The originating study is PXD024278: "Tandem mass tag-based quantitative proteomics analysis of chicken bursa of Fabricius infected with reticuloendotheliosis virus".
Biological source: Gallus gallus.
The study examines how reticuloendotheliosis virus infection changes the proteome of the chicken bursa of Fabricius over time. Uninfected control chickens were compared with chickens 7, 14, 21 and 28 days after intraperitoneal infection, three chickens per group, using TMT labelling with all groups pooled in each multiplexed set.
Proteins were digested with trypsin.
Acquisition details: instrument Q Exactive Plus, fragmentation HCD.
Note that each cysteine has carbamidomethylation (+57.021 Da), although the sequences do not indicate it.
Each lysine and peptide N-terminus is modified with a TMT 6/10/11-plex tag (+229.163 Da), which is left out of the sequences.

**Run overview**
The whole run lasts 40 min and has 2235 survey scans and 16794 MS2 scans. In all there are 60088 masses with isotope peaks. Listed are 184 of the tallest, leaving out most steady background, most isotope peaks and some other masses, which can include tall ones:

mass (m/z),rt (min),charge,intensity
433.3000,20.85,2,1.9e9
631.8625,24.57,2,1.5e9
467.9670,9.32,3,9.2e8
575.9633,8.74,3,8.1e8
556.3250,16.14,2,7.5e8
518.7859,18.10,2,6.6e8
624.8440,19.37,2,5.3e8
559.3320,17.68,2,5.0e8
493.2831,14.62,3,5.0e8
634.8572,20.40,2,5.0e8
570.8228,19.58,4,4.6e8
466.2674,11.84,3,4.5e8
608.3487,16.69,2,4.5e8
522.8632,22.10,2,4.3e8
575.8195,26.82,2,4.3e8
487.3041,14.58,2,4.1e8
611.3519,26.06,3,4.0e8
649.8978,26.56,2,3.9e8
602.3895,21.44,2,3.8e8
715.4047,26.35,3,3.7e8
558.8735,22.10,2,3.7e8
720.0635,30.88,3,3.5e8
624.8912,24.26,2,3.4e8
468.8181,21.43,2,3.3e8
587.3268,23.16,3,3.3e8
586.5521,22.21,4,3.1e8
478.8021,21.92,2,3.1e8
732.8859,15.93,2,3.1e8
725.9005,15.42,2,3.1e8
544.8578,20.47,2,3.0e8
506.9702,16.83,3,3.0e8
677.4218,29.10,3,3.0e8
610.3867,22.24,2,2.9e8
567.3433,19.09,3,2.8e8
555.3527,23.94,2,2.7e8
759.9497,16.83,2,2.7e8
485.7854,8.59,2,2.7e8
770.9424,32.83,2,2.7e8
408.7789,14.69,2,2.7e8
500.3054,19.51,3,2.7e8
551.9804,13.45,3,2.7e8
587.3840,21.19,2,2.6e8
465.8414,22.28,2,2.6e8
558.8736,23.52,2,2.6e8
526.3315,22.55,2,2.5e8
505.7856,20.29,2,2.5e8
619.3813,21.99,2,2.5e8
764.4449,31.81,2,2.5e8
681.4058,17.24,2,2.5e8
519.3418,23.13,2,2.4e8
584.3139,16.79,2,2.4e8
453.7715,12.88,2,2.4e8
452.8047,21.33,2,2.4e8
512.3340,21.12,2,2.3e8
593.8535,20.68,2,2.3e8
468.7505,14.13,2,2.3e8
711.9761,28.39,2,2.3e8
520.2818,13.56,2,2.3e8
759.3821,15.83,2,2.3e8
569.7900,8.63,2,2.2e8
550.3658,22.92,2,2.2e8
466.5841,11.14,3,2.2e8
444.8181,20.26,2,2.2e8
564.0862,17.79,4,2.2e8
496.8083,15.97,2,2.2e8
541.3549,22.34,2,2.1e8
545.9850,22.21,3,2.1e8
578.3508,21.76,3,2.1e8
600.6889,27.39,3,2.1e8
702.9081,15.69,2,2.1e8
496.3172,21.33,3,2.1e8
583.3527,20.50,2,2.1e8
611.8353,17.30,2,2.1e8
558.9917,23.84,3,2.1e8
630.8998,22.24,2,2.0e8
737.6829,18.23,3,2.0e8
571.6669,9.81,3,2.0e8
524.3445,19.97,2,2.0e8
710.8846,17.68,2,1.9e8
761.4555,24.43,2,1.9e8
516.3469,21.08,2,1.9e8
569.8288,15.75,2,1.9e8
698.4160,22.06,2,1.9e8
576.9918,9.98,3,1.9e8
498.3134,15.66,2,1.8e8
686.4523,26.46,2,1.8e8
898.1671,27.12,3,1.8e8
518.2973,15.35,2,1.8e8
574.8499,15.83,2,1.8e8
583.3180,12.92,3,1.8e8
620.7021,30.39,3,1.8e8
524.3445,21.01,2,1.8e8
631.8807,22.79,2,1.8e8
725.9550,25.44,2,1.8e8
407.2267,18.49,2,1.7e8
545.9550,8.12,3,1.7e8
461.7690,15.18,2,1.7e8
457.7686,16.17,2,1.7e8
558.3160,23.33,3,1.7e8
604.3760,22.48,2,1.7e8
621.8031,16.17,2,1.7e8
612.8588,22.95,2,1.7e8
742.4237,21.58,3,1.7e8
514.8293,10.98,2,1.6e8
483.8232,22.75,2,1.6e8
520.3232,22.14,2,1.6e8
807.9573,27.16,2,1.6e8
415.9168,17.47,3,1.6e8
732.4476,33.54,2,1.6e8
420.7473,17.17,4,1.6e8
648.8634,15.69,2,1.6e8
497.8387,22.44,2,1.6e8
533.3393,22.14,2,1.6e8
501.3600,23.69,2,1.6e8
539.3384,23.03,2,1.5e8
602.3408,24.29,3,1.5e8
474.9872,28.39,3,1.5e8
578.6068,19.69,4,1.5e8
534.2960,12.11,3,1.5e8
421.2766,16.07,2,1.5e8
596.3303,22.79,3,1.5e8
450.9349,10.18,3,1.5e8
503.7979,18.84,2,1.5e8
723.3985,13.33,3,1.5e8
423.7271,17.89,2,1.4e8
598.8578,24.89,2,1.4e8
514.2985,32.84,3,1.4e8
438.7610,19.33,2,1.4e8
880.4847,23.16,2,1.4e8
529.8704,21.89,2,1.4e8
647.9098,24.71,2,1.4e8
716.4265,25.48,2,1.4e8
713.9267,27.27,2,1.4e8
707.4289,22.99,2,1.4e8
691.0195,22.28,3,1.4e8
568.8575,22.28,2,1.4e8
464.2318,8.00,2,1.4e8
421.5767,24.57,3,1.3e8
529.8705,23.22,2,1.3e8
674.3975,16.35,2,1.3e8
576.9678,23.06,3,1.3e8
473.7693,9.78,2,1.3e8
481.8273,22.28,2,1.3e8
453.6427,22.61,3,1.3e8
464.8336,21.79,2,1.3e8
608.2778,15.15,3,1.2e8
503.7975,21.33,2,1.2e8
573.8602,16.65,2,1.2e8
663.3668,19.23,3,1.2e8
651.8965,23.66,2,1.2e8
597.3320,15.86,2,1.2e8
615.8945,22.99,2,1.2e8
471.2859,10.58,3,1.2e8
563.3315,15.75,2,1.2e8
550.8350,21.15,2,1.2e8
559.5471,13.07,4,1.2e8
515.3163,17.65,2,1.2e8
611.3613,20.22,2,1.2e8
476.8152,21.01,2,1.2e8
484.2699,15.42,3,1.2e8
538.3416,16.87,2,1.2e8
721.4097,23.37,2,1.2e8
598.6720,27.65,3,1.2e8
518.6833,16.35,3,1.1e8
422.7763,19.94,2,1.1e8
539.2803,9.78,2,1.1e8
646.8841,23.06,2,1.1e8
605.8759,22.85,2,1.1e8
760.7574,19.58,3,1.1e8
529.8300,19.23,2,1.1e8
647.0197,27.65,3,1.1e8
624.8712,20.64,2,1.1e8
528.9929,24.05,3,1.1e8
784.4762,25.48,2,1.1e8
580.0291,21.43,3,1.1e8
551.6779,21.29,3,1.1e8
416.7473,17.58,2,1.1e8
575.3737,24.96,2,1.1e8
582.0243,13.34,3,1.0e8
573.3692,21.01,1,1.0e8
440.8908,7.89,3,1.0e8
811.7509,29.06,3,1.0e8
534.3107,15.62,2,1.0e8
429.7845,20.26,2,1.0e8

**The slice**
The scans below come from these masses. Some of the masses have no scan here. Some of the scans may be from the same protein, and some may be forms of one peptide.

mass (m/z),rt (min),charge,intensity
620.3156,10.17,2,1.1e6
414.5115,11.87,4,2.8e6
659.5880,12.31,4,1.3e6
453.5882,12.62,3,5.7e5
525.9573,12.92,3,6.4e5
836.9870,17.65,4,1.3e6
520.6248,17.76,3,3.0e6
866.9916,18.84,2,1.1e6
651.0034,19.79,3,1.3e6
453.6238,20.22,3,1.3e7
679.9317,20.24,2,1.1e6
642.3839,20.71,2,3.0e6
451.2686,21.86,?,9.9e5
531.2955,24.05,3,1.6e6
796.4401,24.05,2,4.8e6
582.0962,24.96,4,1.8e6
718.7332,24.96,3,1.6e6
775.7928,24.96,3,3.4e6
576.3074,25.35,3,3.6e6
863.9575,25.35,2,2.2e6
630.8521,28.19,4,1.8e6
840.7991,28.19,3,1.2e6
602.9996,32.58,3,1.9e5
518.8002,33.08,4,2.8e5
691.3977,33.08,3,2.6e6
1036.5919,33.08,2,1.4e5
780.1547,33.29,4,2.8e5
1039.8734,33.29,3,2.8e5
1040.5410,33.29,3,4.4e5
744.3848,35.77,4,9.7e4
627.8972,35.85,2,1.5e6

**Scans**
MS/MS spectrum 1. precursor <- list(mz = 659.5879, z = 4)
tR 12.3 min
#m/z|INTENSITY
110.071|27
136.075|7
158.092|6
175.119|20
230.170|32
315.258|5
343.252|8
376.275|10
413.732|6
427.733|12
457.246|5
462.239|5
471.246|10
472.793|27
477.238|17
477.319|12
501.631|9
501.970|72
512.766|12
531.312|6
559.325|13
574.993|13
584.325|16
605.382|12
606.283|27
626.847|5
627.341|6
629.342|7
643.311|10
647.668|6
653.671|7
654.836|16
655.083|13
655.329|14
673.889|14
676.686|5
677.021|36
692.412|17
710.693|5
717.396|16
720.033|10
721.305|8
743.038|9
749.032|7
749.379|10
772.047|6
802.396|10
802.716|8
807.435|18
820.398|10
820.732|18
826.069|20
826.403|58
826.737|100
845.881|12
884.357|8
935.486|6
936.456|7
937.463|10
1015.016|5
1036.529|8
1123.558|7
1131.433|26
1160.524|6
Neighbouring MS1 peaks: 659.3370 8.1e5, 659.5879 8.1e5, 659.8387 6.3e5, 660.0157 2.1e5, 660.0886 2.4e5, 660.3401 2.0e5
Sequences that fit:
* IKEDKSDSCYDESSQR as its M+1 isotope (prob. 99%)
Protein: Nuclear speckle splicing regulatory protein 1 (NSRP1, A0A8V1ANF7)
Ions assigned: Y immonium at 136.075, y1-NH3 at 158.092, y1 at 175.119, cleaved tag at 230.170, a1 at 315.258, b1 at 343.252, b4^2 at 472.793, y4 at 477.238, b7^3 at 501.970, b9^3 at 584.325, y5 at 606.283, parent-H2O^4 at 654.836, parent-NH3^4 at 655.083, parent-NH3^4 13C at 655.329, b11^3 at 677.021, b12^3 at 720.033, y6 at 721.305, b13^3 at 749.032, b15^3 at 820.732, y12^2 at 845.881, y7 at 884.357, b11^2 at 1015.016, y9 at 1131.433

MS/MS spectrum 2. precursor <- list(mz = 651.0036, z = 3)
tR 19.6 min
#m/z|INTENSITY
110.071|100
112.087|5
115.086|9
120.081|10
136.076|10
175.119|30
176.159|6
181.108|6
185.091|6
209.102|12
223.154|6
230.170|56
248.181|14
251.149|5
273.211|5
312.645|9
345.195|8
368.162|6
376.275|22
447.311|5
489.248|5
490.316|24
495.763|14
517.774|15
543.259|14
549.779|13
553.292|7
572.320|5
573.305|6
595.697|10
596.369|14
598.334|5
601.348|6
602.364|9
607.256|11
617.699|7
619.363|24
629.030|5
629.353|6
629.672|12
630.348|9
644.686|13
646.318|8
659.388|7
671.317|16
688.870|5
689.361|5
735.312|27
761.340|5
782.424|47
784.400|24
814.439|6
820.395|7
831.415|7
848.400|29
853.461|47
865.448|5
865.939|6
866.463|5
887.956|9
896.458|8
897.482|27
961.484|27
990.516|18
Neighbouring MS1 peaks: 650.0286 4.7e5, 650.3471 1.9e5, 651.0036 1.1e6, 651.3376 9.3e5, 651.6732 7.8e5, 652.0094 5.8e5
Sequences that fit:
* DM(+15.99)DQILHAYENK (prob. 99%)
Protein: Tryptophan--tRNA ligase, cytoplasmic (WARS, E1C2Z5)
Ions assigned: H immonium at 110.071, Y immonium at 136.076, int HA-CO at 181.108, int HA at 209.102, int LH-CO at 223.154, cleaved tag at 230.170, int LH at 251.149, b1 at 345.195, y1 at 376.275, y2 at 490.316, y6^2 at 495.763, b3-CH4SO at 543.259, b7^2 at 549.779, y3-H2O at 601.348, b3 at 607.256, y3 at 619.363, parent-CH4SO^3 at 629.672, b4-CH4SO at 671.317, b4 at 735.312, y4 at 782.424, b5-CH4SO at 784.400, b5 at 848.400, y5 at 853.461, b6-CH4SO at 897.482, b6 at 961.484, y6 at 990.516

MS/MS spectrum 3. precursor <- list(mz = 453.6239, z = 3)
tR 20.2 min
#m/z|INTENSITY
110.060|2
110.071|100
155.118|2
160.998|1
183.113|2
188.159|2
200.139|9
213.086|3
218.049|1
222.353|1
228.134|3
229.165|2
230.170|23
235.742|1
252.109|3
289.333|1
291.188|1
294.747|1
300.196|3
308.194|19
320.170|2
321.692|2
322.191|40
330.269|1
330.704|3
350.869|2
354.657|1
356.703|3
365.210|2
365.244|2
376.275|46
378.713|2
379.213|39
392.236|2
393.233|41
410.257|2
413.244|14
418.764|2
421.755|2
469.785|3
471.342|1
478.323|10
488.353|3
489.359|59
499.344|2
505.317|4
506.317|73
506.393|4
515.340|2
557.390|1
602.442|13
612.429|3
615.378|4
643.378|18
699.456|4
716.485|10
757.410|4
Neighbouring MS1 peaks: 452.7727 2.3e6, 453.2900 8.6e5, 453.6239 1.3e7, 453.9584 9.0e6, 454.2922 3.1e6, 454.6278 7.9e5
Sequences that fit:
* YIHNILK (prob. 85%)
* YIHNLIK (prob. 15%)
The sequence fits with Ile and with Leu.
Protein: Nuclear speckle splicing regulatory protein 1 (NSRP1, A0A8V1ANF7)
Ions assigned under the best match: H immonium at 110.071, int NI-CO at 200.139, int NI at 228.134, cleaved tag at 230.170, int HN at 252.109, b3^2 at 322.191, y1 at 376.275, b4^2 at 379.213, b1 at 393.233, y5-NH3^2 at 418.764, a2 at 478.323, y2 at 489.359, b2 at 506.317, y3 at 602.442, a3 at 615.378, b3 at 643.378, y4-NH3 at 699.456, y4 at 716.485

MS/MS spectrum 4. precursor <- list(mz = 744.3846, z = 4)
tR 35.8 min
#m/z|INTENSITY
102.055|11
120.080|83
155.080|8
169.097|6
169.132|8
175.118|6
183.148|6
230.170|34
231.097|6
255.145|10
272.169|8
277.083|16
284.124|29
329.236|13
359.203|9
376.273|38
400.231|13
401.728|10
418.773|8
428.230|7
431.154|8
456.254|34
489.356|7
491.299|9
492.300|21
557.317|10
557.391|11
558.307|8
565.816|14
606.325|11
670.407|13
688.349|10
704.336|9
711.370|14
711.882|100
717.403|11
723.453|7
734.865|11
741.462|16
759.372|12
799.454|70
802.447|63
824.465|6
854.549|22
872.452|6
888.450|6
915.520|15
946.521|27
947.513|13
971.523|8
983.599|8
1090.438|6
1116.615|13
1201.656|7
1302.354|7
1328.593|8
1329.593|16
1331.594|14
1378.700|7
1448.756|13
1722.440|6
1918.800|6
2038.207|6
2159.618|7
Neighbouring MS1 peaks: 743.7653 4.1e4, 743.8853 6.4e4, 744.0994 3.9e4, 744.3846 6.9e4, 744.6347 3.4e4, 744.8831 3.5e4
Sequences that fit:
* VPMLEFVAP(+15.99)GEMPAGTEVLATMPSPR as its M+2 isotope (prob. 60%)
* VPMLEFVAPGEM(+15.99)PAGTEVLATMPSPR as its M+2 isotope (prob. 35%)
Too few site-determining ions to place the modification firmly.
Protein: Sulfotransferase (SULT1B, A0A8V0XP18)
Ions assigned under the best match: E immonium at 102.055, F immonium at 120.080, y1 at 175.118, cleaved tag at 230.170, y2-NH3 at 255.145, y2 at 272.169, b1 at 329.236, y3 at 359.203, y8-NH3^2 at 428.230, int P(+15.99)GEM at 431.154, y4 at 456.254, b3 at 557.317, b4 at 670.407, y6 at 688.349, y7 at 759.372, b5 at 799.454, y8 at 872.452, b6 at 946.521, y9 at 971.523, b8 at 1116.615

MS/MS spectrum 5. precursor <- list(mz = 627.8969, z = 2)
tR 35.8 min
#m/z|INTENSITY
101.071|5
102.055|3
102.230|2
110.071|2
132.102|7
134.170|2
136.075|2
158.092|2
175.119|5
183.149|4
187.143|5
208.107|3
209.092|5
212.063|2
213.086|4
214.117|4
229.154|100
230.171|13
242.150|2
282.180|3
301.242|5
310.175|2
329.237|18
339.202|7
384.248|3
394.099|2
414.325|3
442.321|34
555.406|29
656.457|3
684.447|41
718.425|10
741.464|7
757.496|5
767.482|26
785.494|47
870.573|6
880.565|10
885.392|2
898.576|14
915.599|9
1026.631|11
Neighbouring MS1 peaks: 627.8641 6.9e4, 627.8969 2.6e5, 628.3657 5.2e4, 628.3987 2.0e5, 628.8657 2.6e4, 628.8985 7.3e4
Sequences that fit:
* VLIETLQPL (prob. 99%)
Protein: Tryptophan--tRNA ligase, cytoplasmic (WARS, E1C2Z5)
Ions assigned: Q immonium at 101.071, E immonium at 102.055, y1 at 132.102, y2 at 229.154, cleaved tag at 230.171, int LQ at 242.150, a1 at 301.242, b1 at 329.237, y3-H2O at 339.202, a2 at 414.325, b2 at 442.321, b3 at 555.406, b4 at 684.447, a5 at 757.496, b5-H2O at 767.482, b5 at 785.494, b6-H2O at 880.565, b6 at 898.576, b7 at 1026.631

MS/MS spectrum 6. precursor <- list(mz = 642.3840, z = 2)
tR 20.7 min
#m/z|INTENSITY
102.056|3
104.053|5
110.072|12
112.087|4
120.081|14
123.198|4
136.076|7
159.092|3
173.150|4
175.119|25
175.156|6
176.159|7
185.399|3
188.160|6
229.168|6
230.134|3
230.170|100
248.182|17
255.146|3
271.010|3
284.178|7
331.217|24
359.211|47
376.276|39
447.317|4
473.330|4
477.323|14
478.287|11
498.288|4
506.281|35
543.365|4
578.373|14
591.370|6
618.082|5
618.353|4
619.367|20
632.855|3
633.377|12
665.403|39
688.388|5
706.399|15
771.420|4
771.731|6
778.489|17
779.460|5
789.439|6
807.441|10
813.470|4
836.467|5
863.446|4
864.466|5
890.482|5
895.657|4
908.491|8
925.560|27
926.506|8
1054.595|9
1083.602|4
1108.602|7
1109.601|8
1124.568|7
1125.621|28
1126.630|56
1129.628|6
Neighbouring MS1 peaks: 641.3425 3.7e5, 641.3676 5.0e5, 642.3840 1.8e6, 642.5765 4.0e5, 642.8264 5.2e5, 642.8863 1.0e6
Sequences that fit:
* EFLSTTK (prob. 99%)
Protein: Rho GTPase-activating protein 5 (ARHGAP5, A0A8V0XQ98)
Ions assigned: E immonium at 102.056, F immonium at 120.081, cleaved tag at 230.170, a1 at 331.217, b1 at 359.211, y1 at 376.276, y2 at 477.323, a2 at 478.287, b2 at 506.281, y3 at 578.373, a3 at 591.370, b3 at 619.367, parent-H2O^2 at 633.377, y4 at 665.403, b4-H2O at 688.388, b4 at 706.399, y5 at 778.489, b5-H2O at 789.439, b5 at 807.441, b6-H2O at 890.482, b6 at 908.491, y6 at 925.560

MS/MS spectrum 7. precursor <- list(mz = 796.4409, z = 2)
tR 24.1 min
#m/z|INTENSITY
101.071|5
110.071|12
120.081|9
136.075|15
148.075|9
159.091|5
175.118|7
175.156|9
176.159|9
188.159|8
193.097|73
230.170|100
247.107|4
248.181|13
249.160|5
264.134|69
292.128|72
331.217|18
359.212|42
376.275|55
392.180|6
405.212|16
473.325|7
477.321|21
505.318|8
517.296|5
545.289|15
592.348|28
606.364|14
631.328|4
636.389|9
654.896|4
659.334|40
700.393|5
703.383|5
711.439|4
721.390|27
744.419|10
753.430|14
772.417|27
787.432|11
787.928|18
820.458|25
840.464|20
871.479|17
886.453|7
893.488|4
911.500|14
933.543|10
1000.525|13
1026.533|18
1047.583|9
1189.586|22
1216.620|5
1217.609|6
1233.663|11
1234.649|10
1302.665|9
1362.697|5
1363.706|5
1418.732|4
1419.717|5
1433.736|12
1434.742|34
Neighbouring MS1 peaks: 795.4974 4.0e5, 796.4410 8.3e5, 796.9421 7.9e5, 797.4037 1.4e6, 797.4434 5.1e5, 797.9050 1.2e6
Sequences that fit:
* EWNIVESEK (prob. 99%)
Protein: RNA polymerase-associated protein RTF1 homolog (RTF1, A0A8V0ZQL8)
Ions assigned: W immonium at 159.091, cleaved tag at 230.170, a1 at 331.217, b1 at 359.212, y1 at 376.275, y2 at 505.318, a2 at 517.296, b2 at 545.289, y3 at 592.348, b3 at 659.334, y4-H2O at 703.383, y4 at 721.390, a4 at 744.419, b4 at 772.417, parent-H2O^2 at 787.432, parent-NH3^2 at 787.928, y5 at 820.458, b5 at 871.479, y6 at 933.543, b6 at 1000.525, y7 at 1047.583, y8 at 1233.663

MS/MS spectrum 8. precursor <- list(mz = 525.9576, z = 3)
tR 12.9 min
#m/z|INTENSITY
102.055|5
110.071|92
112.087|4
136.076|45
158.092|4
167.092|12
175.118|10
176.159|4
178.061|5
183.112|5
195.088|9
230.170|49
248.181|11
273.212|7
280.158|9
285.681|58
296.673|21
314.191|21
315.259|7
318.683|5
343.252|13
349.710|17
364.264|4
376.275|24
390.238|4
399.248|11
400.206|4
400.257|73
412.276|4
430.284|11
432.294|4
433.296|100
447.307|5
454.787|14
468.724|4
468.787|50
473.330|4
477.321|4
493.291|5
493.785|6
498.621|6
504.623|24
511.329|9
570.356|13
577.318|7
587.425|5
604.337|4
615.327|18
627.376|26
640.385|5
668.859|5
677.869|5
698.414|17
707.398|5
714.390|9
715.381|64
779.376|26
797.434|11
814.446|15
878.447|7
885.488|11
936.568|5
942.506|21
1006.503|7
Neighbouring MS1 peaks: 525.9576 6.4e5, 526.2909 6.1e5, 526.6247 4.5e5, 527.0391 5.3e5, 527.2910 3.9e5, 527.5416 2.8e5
Sequences that fit:
* LSM(+15.99)SDVAGHGK (prob. 99%)
Protein: RING-type E3 ubiquitin transferase (RC3H1, A0A8V0Y958)
Ions assigned: H immonium at 110.071, int GH-CO at 167.092, int GH at 195.088, cleaved tag at 230.170, y3^2 at 285.681, y4^2 at 314.191, a1 at 315.259, b1 at 343.252, y5^2 at 349.710, y1 at 376.275, y6^2 at 399.248, b2-H2O at 412.276, b2 at 430.284, y2 at 433.296, parent-CH4SO^3 at 504.623, y3 at 570.356, b3 at 577.318, y4 at 627.376, y5 at 698.414, b5-CH4SO at 715.381, b5 at 779.376, b6-CH4SO at 814.446, b6 at 878.447, b7-CH4SO at 885.488, b8-CH4SO at 942.506, b8 at 1006.503

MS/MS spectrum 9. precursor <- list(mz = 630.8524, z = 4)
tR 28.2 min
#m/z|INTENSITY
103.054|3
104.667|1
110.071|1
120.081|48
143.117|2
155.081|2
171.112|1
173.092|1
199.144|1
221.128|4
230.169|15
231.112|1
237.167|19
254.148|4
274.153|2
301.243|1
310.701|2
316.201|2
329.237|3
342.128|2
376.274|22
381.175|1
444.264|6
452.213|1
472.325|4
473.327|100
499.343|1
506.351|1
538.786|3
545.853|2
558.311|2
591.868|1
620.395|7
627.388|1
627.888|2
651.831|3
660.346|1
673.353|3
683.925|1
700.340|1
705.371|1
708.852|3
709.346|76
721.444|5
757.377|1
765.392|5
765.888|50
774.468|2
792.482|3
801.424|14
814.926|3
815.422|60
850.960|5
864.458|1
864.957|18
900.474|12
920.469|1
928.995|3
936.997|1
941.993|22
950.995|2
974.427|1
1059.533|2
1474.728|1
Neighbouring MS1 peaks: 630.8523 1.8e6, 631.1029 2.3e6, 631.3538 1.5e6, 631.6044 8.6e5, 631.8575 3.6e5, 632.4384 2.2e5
Sequences that fit:
* VDNFQSRPEDIVVATFPK (prob. 99%)
Protein: Sulfotransferase (SULT1B, A0A8V0XP18)
Ions assigned: F immonium at 120.081, int VA-CO at 143.117, int AT-H2O at 155.081, int VA at 171.112, int AT at 173.092, int VV at 199.144, cleaved tag at 230.169, y2^2 at 237.167, a1 at 301.243, y3^2 at 310.701, b1 at 329.237, int PED at 342.128, y1 at 376.274, b2 at 444.264, y2 at 473.327, b7^2 at 538.786, b3 at 558.311, y3 at 620.395, b9^2 at 651.831, b10-H2O^2 at 700.340, b4 at 705.371, b10^2 at 709.346, y4 at 721.444, b11-NH3^2 at 757.377, b11^2 at 765.888, y5-H2O at 774.468, y5 at 792.482, b12^2 at 815.422, b13^2 at 864.957, b14^2 at 900.474, b6 at 920.469, b15-H2O^2 at 941.993, b15^2 at 950.995, b7-NH3 at 1059.533

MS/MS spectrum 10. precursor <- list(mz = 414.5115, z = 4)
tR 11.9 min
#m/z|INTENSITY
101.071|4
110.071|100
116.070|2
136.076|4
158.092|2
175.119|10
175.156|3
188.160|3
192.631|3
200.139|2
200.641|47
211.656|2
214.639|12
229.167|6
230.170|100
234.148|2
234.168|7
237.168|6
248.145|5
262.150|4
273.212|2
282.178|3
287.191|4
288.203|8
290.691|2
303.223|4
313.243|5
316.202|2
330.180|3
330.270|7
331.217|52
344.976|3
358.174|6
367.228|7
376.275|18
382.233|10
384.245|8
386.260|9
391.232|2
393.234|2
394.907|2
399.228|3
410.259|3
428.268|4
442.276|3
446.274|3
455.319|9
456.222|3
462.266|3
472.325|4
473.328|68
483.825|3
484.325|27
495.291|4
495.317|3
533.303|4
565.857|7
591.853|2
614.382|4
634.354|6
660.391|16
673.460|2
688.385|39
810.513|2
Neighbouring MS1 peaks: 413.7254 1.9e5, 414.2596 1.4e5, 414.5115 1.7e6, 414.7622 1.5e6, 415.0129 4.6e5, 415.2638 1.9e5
Sequences that fit:
* TPPYHKPK (prob. 99%)
Protein: Nuclear factor NF-kappa-B p100 subunit (NFKB2, P98150)
Ions assigned: H immonium at 110.071, Y immonium at 136.076, cleaved tag at 230.170, y2^2 at 237.168, a1 at 303.223, b1 at 331.217, int PPY at 358.174, y1 at 376.275, b6^3 at 394.907, parent-NH3^4 at 410.259, b2 at 428.268, y7^3 at 442.276, y2-H2O at 455.319, y2 at 473.328, y4^2 at 484.325, y5^2 at 565.857, b6^2 at 591.853, y6^2 at 614.382, a4 at 660.391, b4 at 688.385

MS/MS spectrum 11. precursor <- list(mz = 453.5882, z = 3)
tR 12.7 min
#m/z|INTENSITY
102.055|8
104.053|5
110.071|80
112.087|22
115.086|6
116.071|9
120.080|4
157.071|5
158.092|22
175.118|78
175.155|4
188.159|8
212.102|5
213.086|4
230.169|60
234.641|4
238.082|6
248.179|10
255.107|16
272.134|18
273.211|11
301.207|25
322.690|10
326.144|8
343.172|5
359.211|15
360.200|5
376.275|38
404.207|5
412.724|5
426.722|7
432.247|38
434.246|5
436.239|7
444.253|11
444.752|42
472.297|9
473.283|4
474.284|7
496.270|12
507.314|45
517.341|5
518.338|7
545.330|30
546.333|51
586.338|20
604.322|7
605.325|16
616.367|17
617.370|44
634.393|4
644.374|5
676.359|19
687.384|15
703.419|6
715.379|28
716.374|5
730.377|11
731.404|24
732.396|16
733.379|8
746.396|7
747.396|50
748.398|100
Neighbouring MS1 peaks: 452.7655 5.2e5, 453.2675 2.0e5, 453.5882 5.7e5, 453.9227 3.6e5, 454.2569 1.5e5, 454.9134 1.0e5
Sequences that fit:
* EINEHMK (prob. 98%)
Protein: Serpin domain-containing protein (SPIA5, A0A8V0Z1J2)
Ions assigned: E immonium at 102.055, M immonium at 104.053, H immonium at 110.071, cleaved tag at 230.169, y3^2 at 322.690, b1 at 359.211, y1 at 376.275, b5^2 at 426.722, b2 at 472.297, y2 at 507.314, b3 at 586.338, y3 at 644.374, a4 at 687.384, b4 at 715.379

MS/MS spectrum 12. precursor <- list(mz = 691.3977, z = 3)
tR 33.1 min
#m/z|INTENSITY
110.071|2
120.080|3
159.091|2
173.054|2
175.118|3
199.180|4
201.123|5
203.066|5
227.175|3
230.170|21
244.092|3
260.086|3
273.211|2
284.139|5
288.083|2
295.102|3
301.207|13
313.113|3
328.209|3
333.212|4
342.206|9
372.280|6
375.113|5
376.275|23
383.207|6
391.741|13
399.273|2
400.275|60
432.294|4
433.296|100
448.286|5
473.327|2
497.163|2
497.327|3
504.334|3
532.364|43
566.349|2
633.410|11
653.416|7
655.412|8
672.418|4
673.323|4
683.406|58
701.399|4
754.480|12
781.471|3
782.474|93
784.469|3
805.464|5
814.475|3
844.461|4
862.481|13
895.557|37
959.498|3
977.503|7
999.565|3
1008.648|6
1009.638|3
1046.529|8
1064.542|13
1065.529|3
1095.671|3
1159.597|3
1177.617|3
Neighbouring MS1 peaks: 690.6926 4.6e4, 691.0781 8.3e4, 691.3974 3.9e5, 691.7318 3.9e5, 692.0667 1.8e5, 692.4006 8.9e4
Sequences that fit:
* AVPWVILSDGDGTVGK (prob. 99%)
Protein: Soluble calcium-activated nucleotidase 1 (CANT1, A0A8V1AMW1)
Ions assigned: W immonium at 159.091, int DG at 173.054, int IL-CO at 199.180, int LS at 201.123, int SD at 203.066, int IL at 227.175, cleaved tag at 230.170, int SDG at 260.086, a1 at 273.211, int PW at 284.139, int DGD at 288.083, b1 at 301.207, a2 at 372.280, int SDGD at 375.113, y1 at 376.275, int VPW at 383.207, b2 at 400.275, y2 at 433.296, b3 at 497.327, y3 at 532.364, y4 at 633.410, a4 at 655.412, y5-H2O at 672.418, b4 at 683.406, a5 at 754.480, b5 at 782.474, y6 at 805.464, y7 at 862.481, b6 at 895.557, y8-H2O at 959.498, y8 at 977.503, b7 at 1008.648, y9-H2O at 1046.529, y9 at 1064.542, b8 at 1095.671, y10 at 1177.617

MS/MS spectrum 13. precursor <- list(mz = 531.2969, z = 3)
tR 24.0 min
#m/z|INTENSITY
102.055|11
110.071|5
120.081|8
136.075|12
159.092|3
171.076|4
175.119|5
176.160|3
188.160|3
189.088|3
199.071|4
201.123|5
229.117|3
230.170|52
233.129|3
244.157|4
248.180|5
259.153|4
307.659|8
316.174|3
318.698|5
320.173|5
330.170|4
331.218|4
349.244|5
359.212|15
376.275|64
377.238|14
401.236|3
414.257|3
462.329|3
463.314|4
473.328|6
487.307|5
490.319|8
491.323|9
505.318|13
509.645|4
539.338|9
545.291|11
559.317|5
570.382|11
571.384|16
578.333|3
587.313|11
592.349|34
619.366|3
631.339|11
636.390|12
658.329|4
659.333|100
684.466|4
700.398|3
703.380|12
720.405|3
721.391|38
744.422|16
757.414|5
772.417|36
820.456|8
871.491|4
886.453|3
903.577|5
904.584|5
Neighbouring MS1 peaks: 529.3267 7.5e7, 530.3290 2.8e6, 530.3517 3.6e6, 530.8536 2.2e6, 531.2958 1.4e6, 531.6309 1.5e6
Same neutral mass as scan 7, in a different charge state and at about the same time. The peaks in common include scan 7's b3, b4, b5, y1, y2, y3, y4 and y5.
Sequences that fit:
* EWNIVESEK (prob. 99%)
Protein: RNA polymerase-associated protein RTF1 homolog (RTF1, A0A8V0ZQL8)
Ions assigned: E immonium at 102.055, W immonium at 159.092, int VE-CO at 201.123, int VE at 229.117, cleaved tag at 230.170, y2-H2O^2 at 244.157, a1 at 331.218, b1 at 359.212, y1 at 376.275, y2-H2O at 487.307, y2 at 505.318, b2 at 545.291, y3 at 592.349, a3 at 631.339, b3 at 659.333, y4-H2O at 703.380, y4 at 721.391, a4 at 744.422, b4 at 772.417, y5 at 820.456, b5 at 871.491

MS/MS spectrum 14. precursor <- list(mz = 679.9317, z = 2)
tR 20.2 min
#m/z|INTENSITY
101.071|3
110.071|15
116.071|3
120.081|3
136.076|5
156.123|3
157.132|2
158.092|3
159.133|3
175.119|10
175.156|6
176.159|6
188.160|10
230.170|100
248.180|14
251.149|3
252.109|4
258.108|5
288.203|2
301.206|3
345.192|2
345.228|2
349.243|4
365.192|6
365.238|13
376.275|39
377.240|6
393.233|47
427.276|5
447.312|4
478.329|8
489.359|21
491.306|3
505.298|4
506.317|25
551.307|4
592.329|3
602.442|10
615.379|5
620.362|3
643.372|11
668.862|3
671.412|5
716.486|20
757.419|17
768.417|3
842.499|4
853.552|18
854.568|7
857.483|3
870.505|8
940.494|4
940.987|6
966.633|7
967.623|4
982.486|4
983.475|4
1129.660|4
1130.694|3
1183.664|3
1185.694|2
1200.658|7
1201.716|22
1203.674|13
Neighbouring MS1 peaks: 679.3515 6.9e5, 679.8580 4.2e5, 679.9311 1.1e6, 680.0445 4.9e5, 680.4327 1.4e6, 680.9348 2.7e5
The same neutral mass as scan 3, at another charge and at about the same time. Shared peaks include that scan's b1, b2, b3, y1, y2, y3 and y4.
Sequences that fit:
* YIHNILK (prob. 85%)
* YIHNLIK (prob. 15%)
The sequence fits with Ile and with Leu.
Protein: Nuclear speckle splicing regulatory protein 1 (NSRP1, A0A8V1ANF7)
Ions assigned under the best match: H immonium at 110.071, Y immonium at 136.076, cleaved tag at 230.170, int IH at 251.149, int HN at 252.109, int IHN at 365.192, a1 at 365.238, y1 at 376.275, b1 at 393.233, y5^2 at 427.276, y2 at 489.359, b2 at 506.317, y3 at 602.442, a3 at 615.379, b3 at 643.372, parent-NH3^2 at 671.412, y4 at 716.486, b4 at 757.419, y5 at 853.552, b5 at 870.505, y6 at 966.633

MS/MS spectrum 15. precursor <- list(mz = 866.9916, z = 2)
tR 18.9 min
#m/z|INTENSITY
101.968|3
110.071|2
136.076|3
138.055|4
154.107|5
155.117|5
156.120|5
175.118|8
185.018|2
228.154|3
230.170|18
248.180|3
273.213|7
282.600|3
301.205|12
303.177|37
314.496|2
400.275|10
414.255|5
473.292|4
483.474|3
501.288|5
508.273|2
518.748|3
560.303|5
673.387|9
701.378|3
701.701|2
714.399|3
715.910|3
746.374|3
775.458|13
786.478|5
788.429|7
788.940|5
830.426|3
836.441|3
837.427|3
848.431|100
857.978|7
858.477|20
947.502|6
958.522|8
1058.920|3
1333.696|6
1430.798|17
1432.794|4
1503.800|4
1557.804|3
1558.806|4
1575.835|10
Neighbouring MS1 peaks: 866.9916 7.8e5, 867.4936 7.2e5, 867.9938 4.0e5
Sequences that fit:
* AVCLIGDKDQR (prob. 99%)
Protein: SNF2 related chromatin remodeling ATPase 5 (SMARCA5, A0A8V0Y5Z2)
Ions assigned: y1 at 175.118, cleaved tag at 230.170, a1 at 273.213, b1 at 301.205, y2 at 303.177, b2 at 400.275, int DK at 473.292, b3 at 560.303, b4 at 673.387, b9^2 at 715.910, y4 at 775.458, b5 at 786.478, parent-H2O^2 at 857.978, parent-NH3^2 at 858.477, y6 at 947.502, b7 at 958.522, y9 at 1333.696, b9 at 1430.798, y10 at 1432.794

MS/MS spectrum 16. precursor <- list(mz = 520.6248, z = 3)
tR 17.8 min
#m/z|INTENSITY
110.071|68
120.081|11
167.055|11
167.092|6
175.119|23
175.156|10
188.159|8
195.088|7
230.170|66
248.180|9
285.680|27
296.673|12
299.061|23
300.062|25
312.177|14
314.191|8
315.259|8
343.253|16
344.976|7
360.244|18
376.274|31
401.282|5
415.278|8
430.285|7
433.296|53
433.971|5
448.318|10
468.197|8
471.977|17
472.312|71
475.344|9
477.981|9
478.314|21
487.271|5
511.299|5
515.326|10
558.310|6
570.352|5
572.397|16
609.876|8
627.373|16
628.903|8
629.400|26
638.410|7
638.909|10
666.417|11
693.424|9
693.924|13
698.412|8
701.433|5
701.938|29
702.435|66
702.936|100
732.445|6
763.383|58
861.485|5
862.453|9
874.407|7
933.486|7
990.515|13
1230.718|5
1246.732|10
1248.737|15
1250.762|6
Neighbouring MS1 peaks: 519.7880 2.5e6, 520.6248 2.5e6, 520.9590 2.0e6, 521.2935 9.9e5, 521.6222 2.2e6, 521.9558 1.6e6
Compared with scan 8, the neutral mass is about 16.00 Da lighter. Recurring here: that scan's b2, y1, y2, y3, y3^2, y4, y4^2 and y5. Shifted by that mass: scan 8's b5 to 763.383, b6 to 862.453, b8 to 990.515.
Sequences that fit:
* LSMSDVAGHGK (prob. 99%)
Protein: RING-type E3 ubiquitin transferase (RC3H1, A0A8V0Y958)
Ions assigned: H immonium at 110.071, cleaved tag at 230.170, y3^2 at 285.680, y4^2 at 314.191, a1 at 315.259, b1 at 343.253, y1 at 376.274, b2 at 430.285, y2 at 433.296, y3 at 570.352, y4 at 627.373, y5 at 698.412, b5 at 763.383, b6 at 862.453, b7 at 933.486, b8 at 990.515

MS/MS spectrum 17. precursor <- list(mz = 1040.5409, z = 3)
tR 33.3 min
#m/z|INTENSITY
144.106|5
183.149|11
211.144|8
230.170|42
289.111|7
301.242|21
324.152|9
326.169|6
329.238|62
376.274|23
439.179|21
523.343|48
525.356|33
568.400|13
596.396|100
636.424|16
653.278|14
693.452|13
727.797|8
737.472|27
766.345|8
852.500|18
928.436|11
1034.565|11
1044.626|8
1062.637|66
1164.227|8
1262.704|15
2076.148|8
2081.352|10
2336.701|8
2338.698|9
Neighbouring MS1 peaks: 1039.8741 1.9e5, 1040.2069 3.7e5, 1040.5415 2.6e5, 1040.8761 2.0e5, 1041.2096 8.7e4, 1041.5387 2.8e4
Sequences that fit:
* VPVAPPEDVDQSDNYAEPIDTIFK as its M+2 isotope (prob. 99%)
Protein: Rho GTPase-activating protein 5 (ARHGAP5, A0A8V0XQ98)
Ions assigned: int PI-CO at 183.149, int PI at 211.144, cleaved tag at 230.170, a1 at 301.242, int PPE at 324.152, int PID at 326.169, b1 at 329.238, y1 at 376.274, int PPED at 439.179, y2 at 523.343, b3 at 525.356, a4 at 568.400, b4 at 596.396, y3 at 636.424, int PPEDVD at 653.278, b5 at 693.452, y4 at 737.472, y5 at 852.500, b8 at 1034.565, y7-H2O at 1044.626, y7 at 1062.637, y9 at 1262.704

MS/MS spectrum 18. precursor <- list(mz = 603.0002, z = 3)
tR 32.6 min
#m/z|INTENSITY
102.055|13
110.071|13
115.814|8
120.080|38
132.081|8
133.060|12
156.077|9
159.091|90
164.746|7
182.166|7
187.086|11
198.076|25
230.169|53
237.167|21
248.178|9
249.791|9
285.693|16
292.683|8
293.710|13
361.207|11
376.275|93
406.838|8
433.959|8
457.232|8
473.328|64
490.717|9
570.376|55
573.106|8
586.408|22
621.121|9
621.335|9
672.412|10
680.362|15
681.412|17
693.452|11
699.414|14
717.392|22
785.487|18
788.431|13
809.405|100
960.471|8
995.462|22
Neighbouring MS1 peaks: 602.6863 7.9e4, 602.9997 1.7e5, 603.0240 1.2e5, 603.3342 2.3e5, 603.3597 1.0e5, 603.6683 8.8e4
Sequences that fit:
* MAFTEWIEPPK (prob. 99%)
Protein: SNF2 related chromatin remodeling ATPase 5 (SMARCA5, A0A8V0Y5Z2)
Ions assigned: E immonium at 102.055, F immonium at 120.080, W immonium at 159.091, cleaved tag at 230.169, y2^2 at 237.167, y3^2 at 285.693, b1 at 361.207, y1 at 376.275, y2 at 473.328, y3 at 570.376, b4 at 680.362, y4-H2O at 681.412, b5 at 809.405

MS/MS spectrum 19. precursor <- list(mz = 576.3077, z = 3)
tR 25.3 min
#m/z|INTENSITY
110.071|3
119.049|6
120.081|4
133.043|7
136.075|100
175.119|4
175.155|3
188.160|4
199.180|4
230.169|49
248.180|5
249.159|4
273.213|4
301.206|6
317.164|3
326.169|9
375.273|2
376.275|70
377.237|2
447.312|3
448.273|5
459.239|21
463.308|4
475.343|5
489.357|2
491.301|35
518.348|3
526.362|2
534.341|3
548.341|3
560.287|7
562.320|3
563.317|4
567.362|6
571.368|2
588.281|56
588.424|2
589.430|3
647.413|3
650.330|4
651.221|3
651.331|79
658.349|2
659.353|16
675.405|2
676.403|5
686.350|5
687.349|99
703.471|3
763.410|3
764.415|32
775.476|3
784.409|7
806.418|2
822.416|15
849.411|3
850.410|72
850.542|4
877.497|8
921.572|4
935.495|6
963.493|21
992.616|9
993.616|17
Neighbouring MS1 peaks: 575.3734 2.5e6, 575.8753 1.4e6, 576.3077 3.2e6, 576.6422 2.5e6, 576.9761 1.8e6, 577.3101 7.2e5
Sequences that fit:
* GGDEVYLLCDK (prob. 99%)
Protein: Nuclear factor NF-kappa-B p100 subunit (NFKB2, P98150)
Ions assigned: C(cam) immonium at 133.043, Y immonium at 136.075, cleaved tag at 230.169, y3-H2O^2 at 317.164, y3^2 at 326.169, y1 at 376.275, b3 at 459.239, y2 at 491.301, a4 at 560.287, b4 at 588.281, y3 at 651.331, a5 at 659.353, b5 at 687.349, y4 at 764.415, a6 at 822.416, b6 at 850.410, y5 at 877.497, a7 at 935.495, b7 at 963.493

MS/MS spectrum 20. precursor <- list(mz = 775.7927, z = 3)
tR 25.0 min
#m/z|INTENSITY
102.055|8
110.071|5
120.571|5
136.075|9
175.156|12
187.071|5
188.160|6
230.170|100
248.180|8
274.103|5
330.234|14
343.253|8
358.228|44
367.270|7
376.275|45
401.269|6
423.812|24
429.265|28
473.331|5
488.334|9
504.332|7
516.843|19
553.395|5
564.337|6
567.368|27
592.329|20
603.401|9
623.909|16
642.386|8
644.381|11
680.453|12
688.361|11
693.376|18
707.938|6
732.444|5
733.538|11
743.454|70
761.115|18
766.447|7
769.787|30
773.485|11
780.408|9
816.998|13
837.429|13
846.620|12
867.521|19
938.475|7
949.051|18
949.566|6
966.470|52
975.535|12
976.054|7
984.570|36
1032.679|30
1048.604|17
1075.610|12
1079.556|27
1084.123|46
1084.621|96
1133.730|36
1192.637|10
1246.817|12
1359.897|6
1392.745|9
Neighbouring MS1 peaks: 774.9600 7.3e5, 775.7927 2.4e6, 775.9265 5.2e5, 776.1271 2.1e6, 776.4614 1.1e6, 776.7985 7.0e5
Sequences that fit:
* QAYTSGELLTGELKK (prob. 99%)
Protein: Tryptophan--tRNA ligase, cytoplasmic (WARS, E1C2Z5)
Ions assigned: E immonium at 102.055, Y immonium at 136.075, int GE at 187.071, cleaved tag at 230.170, int SGE at 274.103, a1 at 330.234, b1 at 358.228, y2^2 at 367.270, y1 at 376.275, a2 at 401.269, y3^2 at 423.812, b2 at 429.265, y4^2 at 488.334, y5^2 at 516.843, a3 at 564.337, y6^2 at 567.368, b3 at 592.329, y7^2 at 623.909, y8^2 at 680.453, b4 at 693.376, y2 at 733.538, parent-H2O^3 at 769.787, y10^2 at 773.485, b5 at 780.408, y11^2 at 816.998, b6 at 837.429, y3 at 846.620, y12^2 at 867.521, a7 at 938.475, y13^2 at 949.051, b7 at 966.470, y14-NH3^2 at 976.054, y14^2 at 984.570, y5 at 1032.679, b8 at 1079.556, y6 at 1133.730, b9 at 1192.637, y7 at 1246.817, y8 at 1359.897

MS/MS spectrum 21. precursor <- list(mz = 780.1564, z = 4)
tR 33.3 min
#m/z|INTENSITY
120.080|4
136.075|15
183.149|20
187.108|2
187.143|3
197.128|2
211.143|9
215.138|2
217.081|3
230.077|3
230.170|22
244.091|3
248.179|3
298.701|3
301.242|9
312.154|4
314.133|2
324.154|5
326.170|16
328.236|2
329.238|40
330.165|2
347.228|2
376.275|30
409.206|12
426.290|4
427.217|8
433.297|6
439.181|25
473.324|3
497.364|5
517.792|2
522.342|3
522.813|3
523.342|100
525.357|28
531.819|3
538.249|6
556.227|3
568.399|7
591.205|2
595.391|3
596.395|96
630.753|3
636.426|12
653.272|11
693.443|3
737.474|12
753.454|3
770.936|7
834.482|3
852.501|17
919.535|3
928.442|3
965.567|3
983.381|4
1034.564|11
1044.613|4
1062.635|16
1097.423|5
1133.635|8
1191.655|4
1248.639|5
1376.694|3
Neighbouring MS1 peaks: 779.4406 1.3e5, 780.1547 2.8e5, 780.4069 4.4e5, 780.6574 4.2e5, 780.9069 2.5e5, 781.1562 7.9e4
Sequences that fit:
* VPVAPPEDVDQSDNYAEPIDTIFK (prob. 99%)
Protein: Rho GTPase-activating protein 5 (ARHGAP5, A0A8V0XQ98)
Ions assigned: F immonium at 120.080, Y immonium at 136.075, int PI-CO at 183.149, int TI-CO at 187.143, int PV at 197.128, int PI at 211.143, int TI at 215.138, int DT at 217.081, int DN at 230.077, cleaved tag at 230.170, int DQ at 244.091, a1 at 301.242, int IDT-H2O at 312.154, int PPE at 324.154, int PID at 326.170, b1 at 329.238, int IDT at 330.165, y1 at 376.275, b2 at 426.290, int PIDT at 427.217, int PPED at 439.181, a3 at 497.364, y7-H2O^2 at 522.813, y2 at 523.342, b3 at 525.357, y7^2 at 531.819, int PPEDV at 538.249, int PEDVD at 556.227, a4 at 568.399, b4 at 596.395, y3 at 636.426, int PPEDVD at 653.272, b5 at 693.443, y4 at 737.474, y5-H2O at 834.482, y5 at 852.501, b7 at 919.535, b8 at 1034.564, y7 at 1062.635, b9 at 1133.635

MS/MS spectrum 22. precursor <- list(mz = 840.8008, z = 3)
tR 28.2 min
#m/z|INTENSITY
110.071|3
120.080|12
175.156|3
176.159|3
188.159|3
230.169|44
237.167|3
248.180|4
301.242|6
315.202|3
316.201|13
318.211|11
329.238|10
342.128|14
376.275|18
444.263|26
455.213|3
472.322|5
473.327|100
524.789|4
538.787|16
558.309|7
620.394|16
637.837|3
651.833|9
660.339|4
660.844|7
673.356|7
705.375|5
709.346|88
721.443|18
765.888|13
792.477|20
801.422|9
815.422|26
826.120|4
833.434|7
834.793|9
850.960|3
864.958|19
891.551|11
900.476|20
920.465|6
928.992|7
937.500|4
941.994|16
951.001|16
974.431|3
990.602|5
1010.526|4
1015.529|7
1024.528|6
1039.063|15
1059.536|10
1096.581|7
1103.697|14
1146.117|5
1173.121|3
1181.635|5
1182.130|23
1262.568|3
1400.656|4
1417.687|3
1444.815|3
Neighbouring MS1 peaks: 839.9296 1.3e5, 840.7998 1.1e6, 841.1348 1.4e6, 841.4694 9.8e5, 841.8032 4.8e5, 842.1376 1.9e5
Same neutral mass as scan 9, at another charge and at about the same time. Shared peaks include scan 9's b14^2, b15^2, y1, y2, y2^2, y3, y4 and y5.
Sequences that fit:
* VDNFQSRPEDIVVATFPK (prob. 99%)
Protein: Sulfotransferase (SULT1B, A0A8V0XP18)
Ions assigned: F immonium at 120.080, cleaved tag at 230.169, y2^2 at 237.167, a1 at 301.242, b1 at 329.238, int PED at 342.128, y1 at 376.275, b2 at 444.263, int PEDI at 455.213, y2 at 473.327, b7^2 at 538.787, b3 at 558.309, y3 at 620.394, b9^2 at 651.833, b4 at 705.375, b10^2 at 709.346, y4 at 721.443, b11^2 at 765.888, y5 at 792.477, b12^2 at 815.422, b5 at 833.434, parent-H2O^3 at 834.793, b13^2 at 864.958, y6 at 891.551, b14^2 at 900.476, b6 at 920.465, b15-H2O^2 at 941.994, b15^2 at 951.001, b16-H2O^2 at 1015.529, b16^2 at 1024.528, y16^2 at 1039.063, b7-NH3 at 1059.536, y17^2 at 1096.581, y8 at 1103.697, b10-NH3 at 1400.656, b10 at 1417.687, y11 at 1444.815

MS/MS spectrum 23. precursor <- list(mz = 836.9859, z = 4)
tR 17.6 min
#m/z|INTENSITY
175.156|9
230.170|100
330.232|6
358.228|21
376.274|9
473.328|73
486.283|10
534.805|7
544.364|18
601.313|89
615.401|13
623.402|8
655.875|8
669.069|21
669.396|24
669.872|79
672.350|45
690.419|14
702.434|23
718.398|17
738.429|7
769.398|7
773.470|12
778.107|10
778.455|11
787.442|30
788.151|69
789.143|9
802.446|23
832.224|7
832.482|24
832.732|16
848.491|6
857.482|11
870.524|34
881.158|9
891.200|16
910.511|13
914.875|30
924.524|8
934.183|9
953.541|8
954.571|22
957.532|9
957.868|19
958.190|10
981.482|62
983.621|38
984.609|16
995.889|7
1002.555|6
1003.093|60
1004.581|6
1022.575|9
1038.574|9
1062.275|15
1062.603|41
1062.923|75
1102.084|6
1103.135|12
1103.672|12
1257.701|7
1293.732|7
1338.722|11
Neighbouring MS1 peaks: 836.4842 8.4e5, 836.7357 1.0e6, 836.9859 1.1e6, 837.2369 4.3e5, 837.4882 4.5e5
Sequences that fit:
* QQDAPPDKPPAPSSQKPLASAAPK as its M+2 isotope (prob. 99%)
Protein: Leupaxin (LPXN, A0A3Q3AMV2)
Ions assigned: cleaved tag at 230.170, a1 at 330.232, b1 at 358.228, y1 at 376.274, y2 at 473.328, b2 at 486.283, y3 at 544.364, b3 at 601.313, y4 at 615.401, int KPPA at 623.402, y16^3 at 669.069, b8^2 at 669.872, b4 at 672.350, y5 at 702.434, b9^2 at 718.398, b5 at 769.398, y6 at 773.470, b16^3 at 787.442, y17^3 at 788.151, b11^2 at 802.446, parent-NH3^4 at 832.224, parent-NH3^4 13C at 832.482, parent-NH3^4 13C2 at 832.732, b18^3 at 857.482, y13^2 at 870.524, b19^3 at 881.158, y20^3 at 891.200, y21^3 at 914.875, y15^2 at 954.571, b22^3 at 957.532, b22^3 13C at 957.868, b7 at 981.482, y16^2 at 1003.093

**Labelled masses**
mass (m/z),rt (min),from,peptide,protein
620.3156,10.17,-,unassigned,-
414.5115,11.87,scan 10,TPPYHKPK,NFKB2
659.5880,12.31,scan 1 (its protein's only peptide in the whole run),IKEDKSDSCYDESSQR as its M+1 isotope,NSRP1 (rests on one peptide)
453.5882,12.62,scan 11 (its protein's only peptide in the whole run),EINEHMK,SPIA5 (rests on one peptide)
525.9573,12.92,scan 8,LSM(+15.99)SDVAGHGK,RC3H1
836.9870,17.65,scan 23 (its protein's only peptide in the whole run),QQDAPPDKPPAPSSQKPLASAAPK as its M+2 isotope,LPXN (rests on one peptide)
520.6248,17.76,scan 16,LSMSDVAGHGK,RC3H1
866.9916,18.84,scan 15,AVCLIGDKDQR,SMARCA5
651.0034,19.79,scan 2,DM(+15.99)DQILHAYENK,WARS
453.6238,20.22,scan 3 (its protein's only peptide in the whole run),YIHNILK,NSRP1 (rests on one peptide)
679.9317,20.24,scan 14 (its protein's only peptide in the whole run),YIHNILK,NSRP1 (rests on one peptide)
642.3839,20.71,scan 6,EFLSTTK,ARHGAP5
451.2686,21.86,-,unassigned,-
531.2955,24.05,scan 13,EWNIVESEK,RTF1
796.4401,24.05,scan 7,EWNIVESEK,RTF1
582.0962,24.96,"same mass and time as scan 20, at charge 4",QAYTSGELLTGELKK,WARS
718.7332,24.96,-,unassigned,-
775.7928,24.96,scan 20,QAYTSGELLTGELKK,WARS
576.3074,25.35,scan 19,GGDEVYLLCDK,NFKB2
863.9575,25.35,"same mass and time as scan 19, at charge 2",GGDEVYLLCDK,NFKB2
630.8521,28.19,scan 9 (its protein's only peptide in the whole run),VDNFQSRPEDIVVATFPK,SULT1B (rests on one peptide)
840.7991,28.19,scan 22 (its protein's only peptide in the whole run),VDNFQSRPEDIVVATFPK,SULT1B (rests on one peptide)
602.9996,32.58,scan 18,MAFTEWIEPPK,SMARCA5
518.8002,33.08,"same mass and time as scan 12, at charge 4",AVPWVILSDGDGTVGK,CANT1
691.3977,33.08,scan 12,AVPWVILSDGDGTVGK,CANT1
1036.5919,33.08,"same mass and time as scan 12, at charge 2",AVPWVILSDGDGTVGK,CANT1
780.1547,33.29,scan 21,VPVAPPEDVDQSDNYAEPIDTIFK,ARHGAP5
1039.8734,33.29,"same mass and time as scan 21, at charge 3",VPVAPPEDVDQSDNYAEPIDTIFK,ARHGAP5
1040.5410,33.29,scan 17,VPVAPPEDVDQSDNYAEPIDTIFK as its M+2 isotope,ARHGAP5
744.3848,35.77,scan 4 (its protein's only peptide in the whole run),VPMLEFVAP(+15.99)GEMPAGTEVLATMPSPR as its M+2 isotope (site uncertain),SULT1B (rests on one peptide)
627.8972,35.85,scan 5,VLIETLQPL,WARS

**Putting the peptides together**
- Scans 1, 3 and 14: 2 peptides of Nuclear speckle splicing regulatory protein 1 (NSRP1, A0A8V1ANF7). These scans cover residues 102-108 and 206-221 of its 547 residues.
- Scans 2, 5 and 20: 3 peptides of Tryptophan--tRNA ligase, cytoplasmic (WARS, E1C2Z5). These scans cover residues 145-156 and 421-444 of its 473 residues.
- Scans 4, 9 and 22: 2 peptides of Sulfotransferase (SULT1B, A0A8V0XP18). These scans cover residues 31-48 and 79-104 of its 296 residues.
- Scans 6, 17 and 21: 2 peptides of Rho GTPase-activating protein 5 (ARHGAP5, A0A8V0XQ98). These scans cover residues 1078-1101 and 1428-1434 of its 1505 residues.
- Scans 10 and 19: 2 peptides of Nuclear factor NF-kappa-B p100 subunit (NFKB2, P98150). These scans cover residues 241-251 and 290-297 of its 906 residues.
- Scans 15 and 18: 2 peptides of SNF2 related chromatin remodeling ATPase 5 (SMARCA5, A0A8V0Y5Z2). These scans cover residues 242-252 and 710-720 of its 1038 residues.